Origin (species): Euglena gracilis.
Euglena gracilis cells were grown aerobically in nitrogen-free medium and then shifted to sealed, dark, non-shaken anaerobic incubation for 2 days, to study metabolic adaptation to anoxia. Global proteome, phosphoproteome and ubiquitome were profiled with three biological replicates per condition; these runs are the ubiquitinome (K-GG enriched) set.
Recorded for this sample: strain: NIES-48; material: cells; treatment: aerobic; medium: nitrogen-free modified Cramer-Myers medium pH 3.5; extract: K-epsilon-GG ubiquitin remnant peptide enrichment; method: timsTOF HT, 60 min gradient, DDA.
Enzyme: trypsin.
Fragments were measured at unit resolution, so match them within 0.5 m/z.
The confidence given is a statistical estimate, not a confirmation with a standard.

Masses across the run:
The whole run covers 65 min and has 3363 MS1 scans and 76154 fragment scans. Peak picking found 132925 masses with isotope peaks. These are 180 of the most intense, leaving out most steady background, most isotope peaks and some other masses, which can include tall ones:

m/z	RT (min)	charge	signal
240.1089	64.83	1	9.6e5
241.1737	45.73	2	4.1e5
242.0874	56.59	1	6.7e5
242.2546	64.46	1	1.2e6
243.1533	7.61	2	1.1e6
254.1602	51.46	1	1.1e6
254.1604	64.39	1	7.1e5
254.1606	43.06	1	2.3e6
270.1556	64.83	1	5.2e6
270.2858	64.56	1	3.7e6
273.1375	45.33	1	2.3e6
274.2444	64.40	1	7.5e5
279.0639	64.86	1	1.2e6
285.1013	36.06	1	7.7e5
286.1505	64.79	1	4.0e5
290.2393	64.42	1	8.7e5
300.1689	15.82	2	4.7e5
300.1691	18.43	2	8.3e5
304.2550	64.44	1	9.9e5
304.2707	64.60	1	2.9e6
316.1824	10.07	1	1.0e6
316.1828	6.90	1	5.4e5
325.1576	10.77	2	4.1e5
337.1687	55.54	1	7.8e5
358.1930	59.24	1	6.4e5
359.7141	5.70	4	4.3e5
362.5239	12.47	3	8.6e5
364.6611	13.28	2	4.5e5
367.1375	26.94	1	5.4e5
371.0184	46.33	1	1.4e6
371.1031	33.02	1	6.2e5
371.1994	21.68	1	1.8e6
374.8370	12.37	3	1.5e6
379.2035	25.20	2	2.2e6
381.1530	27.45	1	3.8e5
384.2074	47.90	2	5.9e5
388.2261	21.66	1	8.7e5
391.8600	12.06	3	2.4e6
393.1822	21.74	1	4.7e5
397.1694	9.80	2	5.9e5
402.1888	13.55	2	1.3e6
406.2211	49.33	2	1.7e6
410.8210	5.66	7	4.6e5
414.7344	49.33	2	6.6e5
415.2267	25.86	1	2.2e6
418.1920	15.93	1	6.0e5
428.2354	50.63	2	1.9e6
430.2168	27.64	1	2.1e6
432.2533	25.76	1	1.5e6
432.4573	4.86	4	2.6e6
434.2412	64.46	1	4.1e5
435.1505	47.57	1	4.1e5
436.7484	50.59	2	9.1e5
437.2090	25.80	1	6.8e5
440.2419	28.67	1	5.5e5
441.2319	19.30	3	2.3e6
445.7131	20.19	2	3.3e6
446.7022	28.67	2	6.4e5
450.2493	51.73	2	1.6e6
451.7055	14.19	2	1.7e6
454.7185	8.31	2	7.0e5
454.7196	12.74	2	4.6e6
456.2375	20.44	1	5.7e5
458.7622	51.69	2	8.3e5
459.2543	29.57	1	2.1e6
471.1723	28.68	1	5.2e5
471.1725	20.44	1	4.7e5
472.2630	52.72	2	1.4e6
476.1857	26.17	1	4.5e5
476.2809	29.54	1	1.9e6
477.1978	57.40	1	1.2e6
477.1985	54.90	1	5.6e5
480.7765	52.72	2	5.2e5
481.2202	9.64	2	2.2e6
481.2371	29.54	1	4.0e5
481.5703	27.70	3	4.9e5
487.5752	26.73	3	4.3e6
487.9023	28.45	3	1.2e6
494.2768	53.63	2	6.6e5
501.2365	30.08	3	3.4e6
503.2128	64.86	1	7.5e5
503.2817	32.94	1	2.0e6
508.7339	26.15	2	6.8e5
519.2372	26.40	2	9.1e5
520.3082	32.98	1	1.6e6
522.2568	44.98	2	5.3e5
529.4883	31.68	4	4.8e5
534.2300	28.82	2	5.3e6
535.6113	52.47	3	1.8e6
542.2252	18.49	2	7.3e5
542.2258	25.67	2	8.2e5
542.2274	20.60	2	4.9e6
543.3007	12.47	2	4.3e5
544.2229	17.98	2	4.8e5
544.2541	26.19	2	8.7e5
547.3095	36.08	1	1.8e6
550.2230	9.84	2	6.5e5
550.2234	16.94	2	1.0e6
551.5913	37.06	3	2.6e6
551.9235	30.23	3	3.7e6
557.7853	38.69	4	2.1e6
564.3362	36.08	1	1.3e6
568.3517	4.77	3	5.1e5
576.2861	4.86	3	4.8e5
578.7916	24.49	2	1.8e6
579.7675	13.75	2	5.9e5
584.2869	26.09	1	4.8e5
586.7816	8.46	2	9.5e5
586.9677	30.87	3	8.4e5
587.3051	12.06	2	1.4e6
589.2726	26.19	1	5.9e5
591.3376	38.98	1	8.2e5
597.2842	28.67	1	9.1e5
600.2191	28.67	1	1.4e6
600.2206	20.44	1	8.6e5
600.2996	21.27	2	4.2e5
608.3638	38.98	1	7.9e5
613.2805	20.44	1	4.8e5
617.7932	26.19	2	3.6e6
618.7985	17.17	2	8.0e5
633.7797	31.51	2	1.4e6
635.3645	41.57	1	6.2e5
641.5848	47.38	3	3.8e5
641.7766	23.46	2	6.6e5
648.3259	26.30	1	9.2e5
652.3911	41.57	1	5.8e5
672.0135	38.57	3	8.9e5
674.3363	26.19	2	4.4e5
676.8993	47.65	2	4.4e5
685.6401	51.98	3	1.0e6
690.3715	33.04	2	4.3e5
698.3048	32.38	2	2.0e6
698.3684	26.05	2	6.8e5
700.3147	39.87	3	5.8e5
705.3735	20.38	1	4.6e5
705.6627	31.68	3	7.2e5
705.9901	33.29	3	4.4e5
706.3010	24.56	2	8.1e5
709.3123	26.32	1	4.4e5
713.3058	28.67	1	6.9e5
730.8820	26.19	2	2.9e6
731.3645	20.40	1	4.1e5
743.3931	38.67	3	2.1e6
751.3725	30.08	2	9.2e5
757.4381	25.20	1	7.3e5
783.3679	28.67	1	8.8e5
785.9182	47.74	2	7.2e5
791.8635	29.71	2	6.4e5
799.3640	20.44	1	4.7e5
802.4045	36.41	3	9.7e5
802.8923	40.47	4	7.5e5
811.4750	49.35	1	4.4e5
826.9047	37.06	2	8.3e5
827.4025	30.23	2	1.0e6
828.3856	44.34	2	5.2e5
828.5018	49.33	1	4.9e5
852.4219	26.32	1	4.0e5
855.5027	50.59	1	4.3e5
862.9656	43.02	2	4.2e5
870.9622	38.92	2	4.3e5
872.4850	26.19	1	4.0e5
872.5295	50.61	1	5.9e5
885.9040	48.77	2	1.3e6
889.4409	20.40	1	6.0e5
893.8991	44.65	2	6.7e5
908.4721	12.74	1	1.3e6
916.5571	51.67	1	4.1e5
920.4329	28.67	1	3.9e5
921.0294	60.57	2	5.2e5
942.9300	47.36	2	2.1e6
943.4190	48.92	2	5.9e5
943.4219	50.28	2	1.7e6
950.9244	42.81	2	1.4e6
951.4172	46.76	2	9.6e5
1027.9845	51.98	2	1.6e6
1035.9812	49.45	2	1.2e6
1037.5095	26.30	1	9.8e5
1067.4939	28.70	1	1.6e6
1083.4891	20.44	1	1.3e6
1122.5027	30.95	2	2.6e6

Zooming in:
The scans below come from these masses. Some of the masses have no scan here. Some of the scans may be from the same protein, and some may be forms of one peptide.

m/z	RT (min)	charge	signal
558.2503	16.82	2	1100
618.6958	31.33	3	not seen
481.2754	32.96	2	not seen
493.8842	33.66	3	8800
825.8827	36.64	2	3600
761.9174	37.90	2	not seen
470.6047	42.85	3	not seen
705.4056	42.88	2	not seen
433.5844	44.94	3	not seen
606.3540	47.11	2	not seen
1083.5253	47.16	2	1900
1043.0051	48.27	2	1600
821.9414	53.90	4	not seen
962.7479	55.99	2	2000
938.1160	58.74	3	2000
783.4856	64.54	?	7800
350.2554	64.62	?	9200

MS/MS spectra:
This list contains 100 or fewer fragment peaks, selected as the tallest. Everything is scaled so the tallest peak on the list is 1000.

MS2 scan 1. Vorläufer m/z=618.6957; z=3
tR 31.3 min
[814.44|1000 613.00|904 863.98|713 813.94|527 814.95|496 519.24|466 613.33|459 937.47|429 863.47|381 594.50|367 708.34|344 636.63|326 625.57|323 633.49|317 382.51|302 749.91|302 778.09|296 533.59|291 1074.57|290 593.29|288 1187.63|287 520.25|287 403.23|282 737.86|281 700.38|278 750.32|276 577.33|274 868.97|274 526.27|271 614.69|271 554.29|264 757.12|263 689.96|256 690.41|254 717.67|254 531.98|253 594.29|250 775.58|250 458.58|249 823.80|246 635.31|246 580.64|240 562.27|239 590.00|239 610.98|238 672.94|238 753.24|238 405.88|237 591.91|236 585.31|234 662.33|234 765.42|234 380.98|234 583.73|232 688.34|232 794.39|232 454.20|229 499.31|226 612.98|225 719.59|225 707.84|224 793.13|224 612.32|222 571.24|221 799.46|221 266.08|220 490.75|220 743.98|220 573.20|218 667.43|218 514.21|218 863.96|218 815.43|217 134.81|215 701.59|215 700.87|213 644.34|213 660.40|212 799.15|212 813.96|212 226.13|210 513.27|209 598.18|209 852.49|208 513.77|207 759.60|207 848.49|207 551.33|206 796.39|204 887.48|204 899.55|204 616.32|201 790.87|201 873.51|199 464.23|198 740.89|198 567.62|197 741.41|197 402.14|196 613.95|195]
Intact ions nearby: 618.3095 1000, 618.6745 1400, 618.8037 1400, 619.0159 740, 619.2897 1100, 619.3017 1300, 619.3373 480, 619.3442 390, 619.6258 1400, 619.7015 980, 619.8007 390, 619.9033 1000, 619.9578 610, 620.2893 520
Best candidate: KVGAVLVHLYRPWSTK
Conf.: 0.90
From: Pyruvate dehydrogenase [NADP(+)], mitochondrial (PNO, Q94IN5, Euglena gracilis)
Annotation:
551.33 b6-NH3
594.50 y9^2
613.00 precursor-H2O^3
667.43 b7 or b12^2
700.38 y11^2
749.91 y12^2
814.44 y14^2
863.98 y15^2
937.47 y7
1187.63 y9

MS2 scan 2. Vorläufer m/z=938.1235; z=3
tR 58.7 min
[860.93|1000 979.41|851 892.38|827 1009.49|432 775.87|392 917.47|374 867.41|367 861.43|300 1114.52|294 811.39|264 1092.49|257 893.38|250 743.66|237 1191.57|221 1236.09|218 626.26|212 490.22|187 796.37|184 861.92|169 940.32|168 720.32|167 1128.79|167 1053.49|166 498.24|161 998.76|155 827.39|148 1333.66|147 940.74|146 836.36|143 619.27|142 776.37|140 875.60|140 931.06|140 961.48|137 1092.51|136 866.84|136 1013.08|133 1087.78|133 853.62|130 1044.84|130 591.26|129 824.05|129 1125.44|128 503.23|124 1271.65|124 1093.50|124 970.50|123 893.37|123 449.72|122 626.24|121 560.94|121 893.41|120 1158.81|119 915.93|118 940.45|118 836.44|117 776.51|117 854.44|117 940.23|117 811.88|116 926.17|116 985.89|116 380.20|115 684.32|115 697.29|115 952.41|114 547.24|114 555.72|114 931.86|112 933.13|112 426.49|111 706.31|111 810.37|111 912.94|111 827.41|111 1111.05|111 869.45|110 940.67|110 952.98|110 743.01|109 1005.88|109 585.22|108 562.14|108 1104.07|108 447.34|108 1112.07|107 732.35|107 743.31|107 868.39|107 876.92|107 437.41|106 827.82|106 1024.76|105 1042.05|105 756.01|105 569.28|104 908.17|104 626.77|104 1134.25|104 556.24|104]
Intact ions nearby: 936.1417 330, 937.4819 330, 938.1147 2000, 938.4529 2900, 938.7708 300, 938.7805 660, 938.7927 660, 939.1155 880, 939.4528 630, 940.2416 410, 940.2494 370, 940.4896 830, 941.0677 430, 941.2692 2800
Best candidate: GINPDEAVAWGAAVQAAVLSGESELDDK
Conf.: 0.99
From: Heat shock 70 kDa protein (HSPA-5, A0AA51YE97, Euglena gracilis)
Annotation:
490.22 y4
619.27 y5
626.26 b6
697.29 b7
706.31 y6
775.87 b16^2
796.37 b8
811.39 b17^2
860.93 b18^2
867.41 b9
868.39 b9 isotope
892.38 y8
893.37 y8 isotope
917.47 b19^2
979.41 y9
1009.49 y20^2
1053.49 b10
1092.49 y10
1158.81 y23^2
1191.57 y11
1333.66 y13

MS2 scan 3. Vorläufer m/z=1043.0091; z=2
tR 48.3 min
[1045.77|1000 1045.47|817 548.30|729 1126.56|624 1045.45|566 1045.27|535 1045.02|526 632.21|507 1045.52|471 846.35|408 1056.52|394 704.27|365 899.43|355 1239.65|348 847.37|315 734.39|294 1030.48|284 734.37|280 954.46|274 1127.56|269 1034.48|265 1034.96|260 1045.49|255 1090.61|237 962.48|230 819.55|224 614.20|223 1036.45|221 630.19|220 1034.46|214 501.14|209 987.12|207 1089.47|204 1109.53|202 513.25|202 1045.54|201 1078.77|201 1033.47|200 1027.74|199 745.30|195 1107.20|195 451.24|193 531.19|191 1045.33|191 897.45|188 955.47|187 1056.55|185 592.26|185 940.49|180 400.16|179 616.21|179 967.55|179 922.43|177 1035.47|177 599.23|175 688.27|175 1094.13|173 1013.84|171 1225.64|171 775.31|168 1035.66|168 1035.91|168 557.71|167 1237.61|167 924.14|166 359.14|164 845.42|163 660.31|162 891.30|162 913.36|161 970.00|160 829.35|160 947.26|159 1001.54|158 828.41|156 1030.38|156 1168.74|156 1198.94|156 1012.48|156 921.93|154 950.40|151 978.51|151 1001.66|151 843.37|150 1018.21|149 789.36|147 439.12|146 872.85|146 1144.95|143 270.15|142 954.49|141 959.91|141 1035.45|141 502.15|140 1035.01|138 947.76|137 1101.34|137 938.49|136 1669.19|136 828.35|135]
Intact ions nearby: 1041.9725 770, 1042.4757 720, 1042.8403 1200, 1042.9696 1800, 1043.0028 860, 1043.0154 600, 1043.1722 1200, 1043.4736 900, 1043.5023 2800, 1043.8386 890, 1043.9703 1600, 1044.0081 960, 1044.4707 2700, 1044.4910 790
Best candidate: MVQESEAAIATGYWPLYR
Conf.: 0.99
From: Pyruvate dehydrogenase [NADP(+)], mitochondrial (PNO, Q94IN5, Euglena gracilis)
Annotation:
359.14 b3
451.24 y3
548.30 y4
704.27 b6
734.39 y5
775.31 b7
828.41 b8-H2O
829.35 b8-NH3
846.35 b8
897.45 y6
954.46 y7
1012.48 b10-H2O
1030.48 b10
1109.53 y9-NH3
1126.56 y9
1127.56 y9 isotope
1239.65 y10

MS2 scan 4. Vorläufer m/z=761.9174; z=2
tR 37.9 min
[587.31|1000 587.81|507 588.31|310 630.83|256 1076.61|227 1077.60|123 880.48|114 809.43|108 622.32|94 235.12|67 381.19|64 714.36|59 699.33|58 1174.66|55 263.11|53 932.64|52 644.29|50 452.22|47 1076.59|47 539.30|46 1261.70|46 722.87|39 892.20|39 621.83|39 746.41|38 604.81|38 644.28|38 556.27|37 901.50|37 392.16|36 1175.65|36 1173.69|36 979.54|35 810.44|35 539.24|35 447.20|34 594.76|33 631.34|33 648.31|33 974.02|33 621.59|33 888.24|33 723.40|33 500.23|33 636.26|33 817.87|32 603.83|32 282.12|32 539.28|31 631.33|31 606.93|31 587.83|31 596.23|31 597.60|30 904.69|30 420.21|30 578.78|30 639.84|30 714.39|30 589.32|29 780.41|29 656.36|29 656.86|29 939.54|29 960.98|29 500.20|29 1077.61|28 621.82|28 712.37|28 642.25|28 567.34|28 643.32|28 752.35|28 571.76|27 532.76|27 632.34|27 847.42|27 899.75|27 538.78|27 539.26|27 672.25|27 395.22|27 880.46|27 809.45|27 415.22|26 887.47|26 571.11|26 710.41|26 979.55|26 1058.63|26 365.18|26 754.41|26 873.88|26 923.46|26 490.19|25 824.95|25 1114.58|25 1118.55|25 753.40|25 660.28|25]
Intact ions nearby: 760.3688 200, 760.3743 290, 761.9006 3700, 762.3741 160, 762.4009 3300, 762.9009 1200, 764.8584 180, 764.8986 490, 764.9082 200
Best candidate: VYSPPVASVTIAYR
Conf.: 0.95
From: Protoporphyrinogen oxidase (F5BT24, Euglena gracilis)
Annotation:
235.12 a2
263.11 b2
392.16 y3-NH3
447.20 b4
587.31 y11^2
622.32 y12-H2O^2 or y12-NH3^2
630.83 y12^2
714.36 b7
809.43 y7
880.48 y8
979.54 y9
1058.63 y10-H2O
1076.61 y10
1077.60 y10 isotope
1114.58 b11
1173.69 y11

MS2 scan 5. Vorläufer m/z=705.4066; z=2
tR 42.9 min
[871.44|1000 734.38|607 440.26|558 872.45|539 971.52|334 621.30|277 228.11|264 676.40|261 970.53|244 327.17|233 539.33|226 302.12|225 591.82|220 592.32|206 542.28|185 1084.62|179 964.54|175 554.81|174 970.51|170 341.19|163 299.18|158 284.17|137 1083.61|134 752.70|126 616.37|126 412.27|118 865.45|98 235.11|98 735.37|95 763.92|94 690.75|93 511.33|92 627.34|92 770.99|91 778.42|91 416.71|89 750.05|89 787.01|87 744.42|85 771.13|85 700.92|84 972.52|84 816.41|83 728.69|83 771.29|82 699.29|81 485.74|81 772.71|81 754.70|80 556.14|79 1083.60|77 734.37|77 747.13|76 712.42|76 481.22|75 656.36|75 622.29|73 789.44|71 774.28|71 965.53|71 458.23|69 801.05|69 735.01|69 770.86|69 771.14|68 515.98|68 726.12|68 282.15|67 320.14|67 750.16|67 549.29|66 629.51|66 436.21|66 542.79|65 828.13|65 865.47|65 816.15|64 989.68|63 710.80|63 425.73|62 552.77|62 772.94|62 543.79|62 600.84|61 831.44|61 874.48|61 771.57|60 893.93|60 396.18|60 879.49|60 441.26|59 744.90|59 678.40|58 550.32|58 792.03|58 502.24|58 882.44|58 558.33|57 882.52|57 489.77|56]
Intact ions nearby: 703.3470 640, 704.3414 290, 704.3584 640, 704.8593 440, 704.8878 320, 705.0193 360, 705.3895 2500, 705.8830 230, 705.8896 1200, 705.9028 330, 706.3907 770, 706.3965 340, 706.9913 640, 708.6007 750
Best candidate: VGAVLVHLYRPW
Conf.: 0.99
From: Pyruvate dehydrogenase [NADP(+)], mitochondrial (PNO, Q94IN5, Euglena gracilis)
Annotation:
228.11 b3
284.17 y2-H2O
299.18 a4
302.12 y2
327.17 b4
412.27 a5
436.21 y6^2
440.26 b5
458.23 y3
485.74 y7^2
511.33 a6
539.33 b6
542.28 y8^2
591.82 y9^2
621.30 y4
622.29 y4 isotope
627.34 y10^2
676.40 b7
734.38 y5
789.44 b8
871.44 y6
872.45 y6 isotope
970.53 y7
1083.61 y8

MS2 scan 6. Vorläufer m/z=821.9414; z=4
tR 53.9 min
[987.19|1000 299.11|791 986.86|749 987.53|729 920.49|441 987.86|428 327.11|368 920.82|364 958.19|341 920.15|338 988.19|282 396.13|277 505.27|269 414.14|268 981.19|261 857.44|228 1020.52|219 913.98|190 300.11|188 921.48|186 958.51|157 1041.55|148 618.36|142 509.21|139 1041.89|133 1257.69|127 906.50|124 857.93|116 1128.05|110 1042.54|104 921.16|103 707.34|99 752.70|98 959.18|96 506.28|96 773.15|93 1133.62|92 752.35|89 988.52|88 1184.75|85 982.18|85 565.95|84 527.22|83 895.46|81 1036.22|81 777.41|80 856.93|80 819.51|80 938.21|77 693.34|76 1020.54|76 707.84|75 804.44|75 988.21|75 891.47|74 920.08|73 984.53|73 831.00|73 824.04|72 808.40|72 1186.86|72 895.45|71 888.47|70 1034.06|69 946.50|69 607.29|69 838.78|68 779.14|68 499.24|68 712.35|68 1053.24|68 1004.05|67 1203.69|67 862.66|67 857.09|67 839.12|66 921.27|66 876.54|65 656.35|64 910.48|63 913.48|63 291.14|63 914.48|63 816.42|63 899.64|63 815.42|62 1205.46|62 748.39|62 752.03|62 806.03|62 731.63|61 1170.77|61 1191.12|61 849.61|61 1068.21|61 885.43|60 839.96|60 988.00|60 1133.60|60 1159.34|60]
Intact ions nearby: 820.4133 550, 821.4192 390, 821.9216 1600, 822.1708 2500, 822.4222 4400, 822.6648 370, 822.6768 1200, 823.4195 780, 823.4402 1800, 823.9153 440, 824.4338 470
Best candidate: YYSISSAPIHTPGEVHSLVLIDTWITLSGK
Conf.: 0.95
From: Pyruvate dehydrogenase [NADP(+)], mitochondrial (PNO, Q94IN5, Euglena gracilis)
Annotation:
291.14 y3
299.11 a2
327.11 b2
396.13 b3-H2O
414.14 b3
505.27 y5
506.28 y5 isotope
509.21 b4-H2O
527.22 b4
618.36 y6
752.35 b14^2
804.44 y7
888.47 y8-NH3
913.98 b17^2
920.49 y26^3
958.19 y27^3
984.53 y18^2
987.19 y28^3
1020.52 y9
1041.55 y29^3
1133.62 y10
1257.69 y23^2

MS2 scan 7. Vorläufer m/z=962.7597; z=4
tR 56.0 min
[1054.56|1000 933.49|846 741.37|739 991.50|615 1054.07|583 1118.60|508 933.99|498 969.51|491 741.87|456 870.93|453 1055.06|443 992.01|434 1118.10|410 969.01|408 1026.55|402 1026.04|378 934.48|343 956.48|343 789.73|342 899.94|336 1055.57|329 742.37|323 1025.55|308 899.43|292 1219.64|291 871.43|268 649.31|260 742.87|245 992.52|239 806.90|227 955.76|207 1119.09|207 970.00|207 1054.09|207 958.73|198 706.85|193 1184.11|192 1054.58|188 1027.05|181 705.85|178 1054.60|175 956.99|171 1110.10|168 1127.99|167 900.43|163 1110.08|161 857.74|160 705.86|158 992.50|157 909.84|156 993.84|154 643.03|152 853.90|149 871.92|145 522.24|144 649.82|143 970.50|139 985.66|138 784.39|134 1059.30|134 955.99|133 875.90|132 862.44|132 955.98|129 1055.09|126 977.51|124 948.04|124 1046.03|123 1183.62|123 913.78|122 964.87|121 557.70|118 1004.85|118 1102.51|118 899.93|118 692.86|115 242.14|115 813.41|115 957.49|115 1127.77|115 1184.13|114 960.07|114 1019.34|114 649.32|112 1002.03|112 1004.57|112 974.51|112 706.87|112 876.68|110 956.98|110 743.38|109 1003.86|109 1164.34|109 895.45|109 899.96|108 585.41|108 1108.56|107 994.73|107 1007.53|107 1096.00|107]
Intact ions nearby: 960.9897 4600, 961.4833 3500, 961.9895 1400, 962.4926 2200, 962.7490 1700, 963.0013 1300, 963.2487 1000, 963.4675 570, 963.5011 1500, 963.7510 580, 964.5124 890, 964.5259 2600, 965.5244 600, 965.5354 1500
Best candidate: AALEHPDFVIGFIAMQGLAPAHPNLM[Oxidation]YITPGVQLAK selected as M+1
Conf.: 0.70
Close rivals: AALEHPDFVIGFIAMQGLAPAHPN[Deamidated]LM[Oxidation]YITPGVQLAK 0.10
From: Uridine 5'-monophosphate synthase (OPRT-OMPDC, Q5H7T3, Euglena gracilis)
Annotation for the first candidate:
522.24 b5
649.31 b12^2
705.85 b13^2
741.37 b14^2
789.73 y22^3
813.41 y8
870.93 b16^2
899.94 y25^3 or b17^2
933.49 y17^2
955.99 b18^2
969.51 y18^2
991.50 b19^2
1026.04 y19^2
1054.56 y20^2
1118.60 y21^2
1183.62 y22^2 or b23-H2O^2

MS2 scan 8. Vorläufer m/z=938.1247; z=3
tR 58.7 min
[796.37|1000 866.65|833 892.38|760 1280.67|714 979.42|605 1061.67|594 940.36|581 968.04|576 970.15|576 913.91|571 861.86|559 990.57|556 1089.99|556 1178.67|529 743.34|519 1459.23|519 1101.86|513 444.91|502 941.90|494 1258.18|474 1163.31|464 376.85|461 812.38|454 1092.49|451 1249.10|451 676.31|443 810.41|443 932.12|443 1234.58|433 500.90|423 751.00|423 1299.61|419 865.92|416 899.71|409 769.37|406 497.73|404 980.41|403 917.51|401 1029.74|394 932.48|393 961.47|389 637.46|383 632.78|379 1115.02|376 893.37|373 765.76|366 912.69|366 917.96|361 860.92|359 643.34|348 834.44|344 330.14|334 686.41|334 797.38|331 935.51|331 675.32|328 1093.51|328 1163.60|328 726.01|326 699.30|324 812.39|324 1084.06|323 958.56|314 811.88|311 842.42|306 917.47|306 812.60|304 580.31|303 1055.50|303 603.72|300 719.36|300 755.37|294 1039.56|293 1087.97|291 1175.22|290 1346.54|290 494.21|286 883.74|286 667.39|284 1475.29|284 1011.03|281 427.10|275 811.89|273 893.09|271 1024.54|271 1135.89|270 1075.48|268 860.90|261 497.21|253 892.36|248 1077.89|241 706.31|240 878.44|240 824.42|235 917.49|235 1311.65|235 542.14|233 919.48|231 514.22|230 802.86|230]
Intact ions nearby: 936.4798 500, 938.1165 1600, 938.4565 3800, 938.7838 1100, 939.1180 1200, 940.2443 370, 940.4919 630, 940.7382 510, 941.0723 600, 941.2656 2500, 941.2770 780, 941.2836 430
Same precursor as scan 2 and at about the same time. The peaks in common include scan 2's b8, b17^2, b18^2, b19^2, y6, y8, y9 and y10.
Best candidate: GINPDEAVAWGAAVQAAVLSGESELDDK
Conf.: 0.90
From: Heat shock 70 kDa protein (HSPA-5, A0AA51YE97, Euglena gracilis)
Annotation:
497.21 b5
667.39 y13^2 or b14-H2O^2
676.31 b14^2
706.31 y6
796.37 b8
797.38 b8 isotope
802.86 b17-H2O^2 or b17-NH3^2
811.88 b17^2
860.92 b18^2
892.38 y8
917.51 b19^2
932.12 precursor-H2O^3
961.47 b20^2
979.42 y9
980.41 y9 isotope
1075.48 y10-NH3
1092.49 y10
1093.51 y10 isotope

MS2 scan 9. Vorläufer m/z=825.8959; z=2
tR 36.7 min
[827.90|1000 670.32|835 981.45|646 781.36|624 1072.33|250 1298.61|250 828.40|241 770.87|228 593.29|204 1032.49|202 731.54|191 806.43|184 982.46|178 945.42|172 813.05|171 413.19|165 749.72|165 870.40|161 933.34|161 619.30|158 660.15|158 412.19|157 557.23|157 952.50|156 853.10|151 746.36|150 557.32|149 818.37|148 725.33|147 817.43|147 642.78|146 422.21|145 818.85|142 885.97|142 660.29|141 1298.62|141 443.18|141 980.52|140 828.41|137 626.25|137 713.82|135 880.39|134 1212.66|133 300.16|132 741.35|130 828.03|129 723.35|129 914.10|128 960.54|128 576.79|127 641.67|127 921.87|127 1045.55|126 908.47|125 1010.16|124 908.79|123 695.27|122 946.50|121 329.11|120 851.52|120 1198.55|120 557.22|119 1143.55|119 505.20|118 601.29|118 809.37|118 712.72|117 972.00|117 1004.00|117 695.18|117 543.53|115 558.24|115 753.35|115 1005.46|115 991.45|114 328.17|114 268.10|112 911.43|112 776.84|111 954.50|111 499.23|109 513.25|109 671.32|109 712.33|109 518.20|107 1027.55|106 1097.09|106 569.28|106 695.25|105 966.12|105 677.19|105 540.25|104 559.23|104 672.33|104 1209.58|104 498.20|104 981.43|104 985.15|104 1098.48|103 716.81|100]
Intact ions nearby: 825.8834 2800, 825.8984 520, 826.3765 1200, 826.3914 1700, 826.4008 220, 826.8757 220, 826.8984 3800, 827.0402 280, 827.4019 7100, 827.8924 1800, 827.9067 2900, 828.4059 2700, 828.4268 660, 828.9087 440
Best candidate: VEVDNIAEGVDFSEK
Conf.: 0.99
From: Heat shock 70 kDa protein (HSPA-5, A0AA51YE97, Euglena gracilis)
Annotation:
300.16 a3
328.17 b3
443.18 b4
540.25 b5-NH3
557.23 b5
670.32 b6
671.32 b6 isotope
723.35 b7-H2O
741.35 b7
781.36 y7
870.40 b8
981.45 y9
982.46 y9 isotope

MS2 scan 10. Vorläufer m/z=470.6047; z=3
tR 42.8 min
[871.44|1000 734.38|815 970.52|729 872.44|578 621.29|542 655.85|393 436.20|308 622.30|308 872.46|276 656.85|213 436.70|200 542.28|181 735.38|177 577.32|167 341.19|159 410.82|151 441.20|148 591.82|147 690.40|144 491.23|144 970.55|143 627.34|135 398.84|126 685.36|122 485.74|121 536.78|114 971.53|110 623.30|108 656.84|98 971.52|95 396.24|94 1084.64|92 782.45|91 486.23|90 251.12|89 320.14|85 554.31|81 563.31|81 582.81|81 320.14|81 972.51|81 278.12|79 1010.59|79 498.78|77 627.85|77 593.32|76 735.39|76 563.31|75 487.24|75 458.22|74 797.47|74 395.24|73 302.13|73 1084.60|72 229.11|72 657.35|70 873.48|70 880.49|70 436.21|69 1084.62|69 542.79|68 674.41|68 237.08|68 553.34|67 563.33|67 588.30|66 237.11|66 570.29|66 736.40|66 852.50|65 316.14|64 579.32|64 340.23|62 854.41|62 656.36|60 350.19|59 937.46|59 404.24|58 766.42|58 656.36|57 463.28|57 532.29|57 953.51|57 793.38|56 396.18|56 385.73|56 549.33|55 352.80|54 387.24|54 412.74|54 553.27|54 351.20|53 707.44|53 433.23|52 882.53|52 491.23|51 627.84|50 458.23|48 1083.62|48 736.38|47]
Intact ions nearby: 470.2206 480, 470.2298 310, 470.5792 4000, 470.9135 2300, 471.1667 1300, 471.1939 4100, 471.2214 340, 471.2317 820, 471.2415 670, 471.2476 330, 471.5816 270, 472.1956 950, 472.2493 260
The same neutral mass as scan 5, in a different charge state and at about the same time. Recurring here: scan 5's y6, y6^2, y7, y7^2, y8, y8^2, y9^2 and y10^2.
Best candidate: VGAVLVHLYRPW
Conf.: 0.99
From: Pyruvate dehydrogenase [NADP(+)], mitochondrial (PNO, Q94IN5, Euglena gracilis)
Annotation:
302.13 y2
436.20 y6^2
441.20 y3-NH3
458.22 y3
485.74 y7^2
542.28 y8^2
591.82 y9^2
621.29 y4
627.34 y10^2
655.85 y11^2
734.38 y5
735.38 y5 isotope
871.44 y6
872.44 y6 isotope
970.52 y7
1083.62 y8

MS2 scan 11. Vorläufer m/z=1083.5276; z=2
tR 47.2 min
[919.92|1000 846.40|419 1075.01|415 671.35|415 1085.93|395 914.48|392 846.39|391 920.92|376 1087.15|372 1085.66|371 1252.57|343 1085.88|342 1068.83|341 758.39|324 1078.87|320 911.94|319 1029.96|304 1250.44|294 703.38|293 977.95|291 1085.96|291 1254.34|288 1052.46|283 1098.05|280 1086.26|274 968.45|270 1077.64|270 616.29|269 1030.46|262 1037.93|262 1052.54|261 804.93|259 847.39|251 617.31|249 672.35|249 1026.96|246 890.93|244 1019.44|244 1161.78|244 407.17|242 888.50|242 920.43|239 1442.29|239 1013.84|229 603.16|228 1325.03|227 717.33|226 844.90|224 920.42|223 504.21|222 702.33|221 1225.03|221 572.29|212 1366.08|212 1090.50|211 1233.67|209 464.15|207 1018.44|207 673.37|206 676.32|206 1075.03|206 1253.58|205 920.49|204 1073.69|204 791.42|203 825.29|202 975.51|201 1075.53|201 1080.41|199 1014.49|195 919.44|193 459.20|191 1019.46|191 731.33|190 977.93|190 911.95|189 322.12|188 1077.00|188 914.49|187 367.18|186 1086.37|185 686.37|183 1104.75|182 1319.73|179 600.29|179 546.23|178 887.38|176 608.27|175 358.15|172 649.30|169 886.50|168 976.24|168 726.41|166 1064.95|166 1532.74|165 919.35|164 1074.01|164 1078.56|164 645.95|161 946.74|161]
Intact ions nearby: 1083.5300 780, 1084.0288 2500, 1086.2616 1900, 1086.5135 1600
Best candidate: VIDPFVSGVYAGDPDQLAM[Oxidation]R
Conf.: 0.98
From: Protoporphyrinogen oxidase (F5BT24, Euglena gracilis)
Annotation:
322.12 y2
407.17 b4-H2O
572.29 b5
616.29 y5-H2O
671.35 b6
676.32 y12^2
731.33 y6-H2O
758.39 b7
846.40 y7
847.39 y7 isotope
886.50 a9
914.48 b9
919.92 y17^2
1018.44 y9
1077.64 b10
1078.56 b10 isotope
1252.57 y11
1253.58 y11 isotope
1532.74 b15

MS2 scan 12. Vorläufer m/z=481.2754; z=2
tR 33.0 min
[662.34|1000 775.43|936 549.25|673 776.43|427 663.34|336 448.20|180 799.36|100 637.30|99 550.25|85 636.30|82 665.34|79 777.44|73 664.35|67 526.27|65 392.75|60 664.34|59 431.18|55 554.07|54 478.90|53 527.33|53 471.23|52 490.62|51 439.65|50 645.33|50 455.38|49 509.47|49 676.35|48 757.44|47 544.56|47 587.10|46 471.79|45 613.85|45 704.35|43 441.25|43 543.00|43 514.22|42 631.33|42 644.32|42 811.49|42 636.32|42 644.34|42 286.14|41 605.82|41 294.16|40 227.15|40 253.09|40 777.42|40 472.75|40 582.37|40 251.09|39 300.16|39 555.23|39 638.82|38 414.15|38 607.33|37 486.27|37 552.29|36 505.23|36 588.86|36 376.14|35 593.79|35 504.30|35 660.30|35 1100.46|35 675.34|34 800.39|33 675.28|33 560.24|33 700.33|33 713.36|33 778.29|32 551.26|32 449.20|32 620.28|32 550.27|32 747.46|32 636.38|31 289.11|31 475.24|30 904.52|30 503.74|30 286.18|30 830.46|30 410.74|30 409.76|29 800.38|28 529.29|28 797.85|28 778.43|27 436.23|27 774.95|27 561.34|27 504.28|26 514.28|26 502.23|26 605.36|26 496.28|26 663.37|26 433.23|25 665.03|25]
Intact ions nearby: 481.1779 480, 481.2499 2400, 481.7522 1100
Best candidate: SVILTWSR
Conf.: 0.98
From: Small ribosomal subunit protein uS19c (rps19, P19170, Euglena gracilis)
Annotation:
300.16 b3
448.20 y3
449.20 y3 isotope
496.28 b5-H2O
514.22 b5
549.25 y4
550.25 y4 isotope
644.32 y5-H2O
662.34 y5
663.34 y5 isotope
700.33 b6
757.44 y6-H2O
775.43 y6
776.43 y6 isotope

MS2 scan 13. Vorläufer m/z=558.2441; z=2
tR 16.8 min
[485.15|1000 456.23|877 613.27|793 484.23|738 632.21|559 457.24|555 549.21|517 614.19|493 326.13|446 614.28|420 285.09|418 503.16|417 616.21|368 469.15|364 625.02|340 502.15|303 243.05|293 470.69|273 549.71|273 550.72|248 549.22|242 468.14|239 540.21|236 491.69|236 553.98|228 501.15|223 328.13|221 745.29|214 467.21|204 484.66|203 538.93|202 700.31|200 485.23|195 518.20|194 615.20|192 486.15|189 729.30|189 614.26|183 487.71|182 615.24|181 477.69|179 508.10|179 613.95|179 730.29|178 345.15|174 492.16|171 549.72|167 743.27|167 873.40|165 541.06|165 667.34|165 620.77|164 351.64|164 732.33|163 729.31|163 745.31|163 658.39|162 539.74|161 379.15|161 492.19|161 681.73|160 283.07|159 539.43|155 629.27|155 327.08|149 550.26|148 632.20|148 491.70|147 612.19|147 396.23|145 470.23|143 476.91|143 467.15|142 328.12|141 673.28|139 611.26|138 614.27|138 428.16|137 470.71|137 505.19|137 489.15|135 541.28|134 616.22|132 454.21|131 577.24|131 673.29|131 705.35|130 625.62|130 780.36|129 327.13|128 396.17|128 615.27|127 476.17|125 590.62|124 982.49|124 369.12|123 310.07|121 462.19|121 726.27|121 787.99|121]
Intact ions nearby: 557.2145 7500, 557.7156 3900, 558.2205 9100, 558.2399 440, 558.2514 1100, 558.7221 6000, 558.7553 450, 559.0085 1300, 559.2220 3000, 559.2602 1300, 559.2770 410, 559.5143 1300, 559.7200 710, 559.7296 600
Best candidate: no confident match

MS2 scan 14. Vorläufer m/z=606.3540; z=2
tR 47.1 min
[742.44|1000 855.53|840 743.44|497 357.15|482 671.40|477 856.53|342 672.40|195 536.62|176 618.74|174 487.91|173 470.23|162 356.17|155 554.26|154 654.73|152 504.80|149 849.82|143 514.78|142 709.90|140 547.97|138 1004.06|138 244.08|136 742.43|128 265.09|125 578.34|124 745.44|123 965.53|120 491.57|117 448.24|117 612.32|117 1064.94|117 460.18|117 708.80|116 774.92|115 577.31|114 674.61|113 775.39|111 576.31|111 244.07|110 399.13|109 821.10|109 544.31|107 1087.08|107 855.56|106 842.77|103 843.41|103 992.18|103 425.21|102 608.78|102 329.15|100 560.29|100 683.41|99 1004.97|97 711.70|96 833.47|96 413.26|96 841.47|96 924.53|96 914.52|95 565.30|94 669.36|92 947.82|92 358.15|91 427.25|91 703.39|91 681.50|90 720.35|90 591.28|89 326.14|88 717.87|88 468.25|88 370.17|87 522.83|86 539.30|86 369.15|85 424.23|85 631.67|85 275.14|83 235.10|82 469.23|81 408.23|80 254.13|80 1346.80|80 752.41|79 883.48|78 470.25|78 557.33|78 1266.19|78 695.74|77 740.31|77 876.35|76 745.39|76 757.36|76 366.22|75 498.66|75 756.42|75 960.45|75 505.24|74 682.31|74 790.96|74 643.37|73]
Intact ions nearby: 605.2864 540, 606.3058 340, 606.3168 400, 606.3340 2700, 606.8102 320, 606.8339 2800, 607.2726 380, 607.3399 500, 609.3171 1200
Best candidate: DAGLIAGLNVIR
Conf.: 0.95
From: Heat shock 70 kDa protein (HSPA-5, A0AA51YE97, Euglena gracilis)
Annotation:
244.08 b3
329.15 a4
357.15 b4
358.15 b4 isotope
470.23 b5
671.40 y6
672.40 y6 isotope
742.44 y7
743.44 y7 isotope
855.53 y8
924.53 b10

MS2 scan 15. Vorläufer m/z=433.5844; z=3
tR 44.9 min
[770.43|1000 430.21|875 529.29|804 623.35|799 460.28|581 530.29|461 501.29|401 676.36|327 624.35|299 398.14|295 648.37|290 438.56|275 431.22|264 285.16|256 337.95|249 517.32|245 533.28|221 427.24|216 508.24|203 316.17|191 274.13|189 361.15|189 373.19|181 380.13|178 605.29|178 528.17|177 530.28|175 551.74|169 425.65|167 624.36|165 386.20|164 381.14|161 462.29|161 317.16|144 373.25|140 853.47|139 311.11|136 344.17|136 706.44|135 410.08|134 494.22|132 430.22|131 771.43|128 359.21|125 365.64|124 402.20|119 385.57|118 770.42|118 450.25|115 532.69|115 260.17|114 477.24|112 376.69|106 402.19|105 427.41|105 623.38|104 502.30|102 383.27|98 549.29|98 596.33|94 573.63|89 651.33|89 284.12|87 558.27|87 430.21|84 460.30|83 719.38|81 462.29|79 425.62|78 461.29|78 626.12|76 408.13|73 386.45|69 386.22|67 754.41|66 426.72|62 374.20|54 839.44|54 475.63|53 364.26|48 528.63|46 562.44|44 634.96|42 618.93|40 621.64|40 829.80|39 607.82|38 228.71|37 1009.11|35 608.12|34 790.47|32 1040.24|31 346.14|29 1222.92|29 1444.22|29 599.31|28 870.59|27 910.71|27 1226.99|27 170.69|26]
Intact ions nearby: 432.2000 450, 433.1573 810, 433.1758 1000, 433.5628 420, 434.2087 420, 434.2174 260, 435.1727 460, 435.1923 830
Best candidate: KGPFVFYSLIK
Conf.: 0.45
From: Small ribosomal subunit protein uS19c (rps19, P19170, Euglena gracilis), if the peptide is right
Annotation:
260.17 y2
373.19 y3
386.20 y6^2
402.20 a4
430.21 b4
460.28 y4
529.29 b5
530.28 b5 isotope
623.35 y5
676.36 b6
770.43 y6
771.43 y6 isotope
839.44 b7

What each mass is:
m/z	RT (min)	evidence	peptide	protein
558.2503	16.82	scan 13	unlabelled	-
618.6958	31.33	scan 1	KVGAVLVHLYRPWSTK	PNO
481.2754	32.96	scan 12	SVILTWSR	rps19
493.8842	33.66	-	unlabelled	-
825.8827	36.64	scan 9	VEVDNIAEGVDFSEK	HSPA-5
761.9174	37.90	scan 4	VYSPPVASVTIAYR	Protoporphyrinogen oxidase (F5BT24)
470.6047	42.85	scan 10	VGAVLVHLYRPW	PNO
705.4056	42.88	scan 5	VGAVLVHLYRPW	PNO
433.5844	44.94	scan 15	KGPFVFYSLIK (only a guess)	rps19, if the peptide is right
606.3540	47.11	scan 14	DAGLIAGLNVIR	HSPA-5
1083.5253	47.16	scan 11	VIDPFVSGVYAGDPDQLAM[Oxidation]R	Protoporphyrinogen oxidase (F5BT24)
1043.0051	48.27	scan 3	MVQESEAAIATGYWPLYR	PNO
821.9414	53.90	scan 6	YYSISSAPIHTPGEVHSLVLIDTWITLSGK	PNO
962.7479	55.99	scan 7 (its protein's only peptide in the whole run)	AALEHPDFVIGFIAMQGLAPAHPNLM[Oxidation]YITPGVQLAK selected as M+1 (uncertain)	OPRT-OMPDC (rests on one peptide)
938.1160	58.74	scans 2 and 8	GINPDEAVAWGAAVQAAVLSGESELDDK	HSPA-5
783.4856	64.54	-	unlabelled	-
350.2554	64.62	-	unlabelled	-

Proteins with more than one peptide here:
- Scans 1, 3, 5, 6 and 10: 4 peptides of Pyruvate dehydrogenase [NADP(+)], mitochondrial (PNO, Q94IN5, Euglena gracilis). These scans cover residues 360-375, 1149-1166 and 1589-1618 of its 1803 residues.
- Scans 2, 8, 9 and 14: 3 peptides of Heat shock 70 kDa protein (HSPA-5, A0AA51YE97, Euglena gracilis). These scans cover residues 186-197, 306-320 and 386-413 of its 653 residues.
- Scans 4 and 11: 2 peptides of Protoporphyrinogen oxidase (F5BT24, Euglena gracilis). These scans cover residues 86-105 and 239-252 of its 367 residues.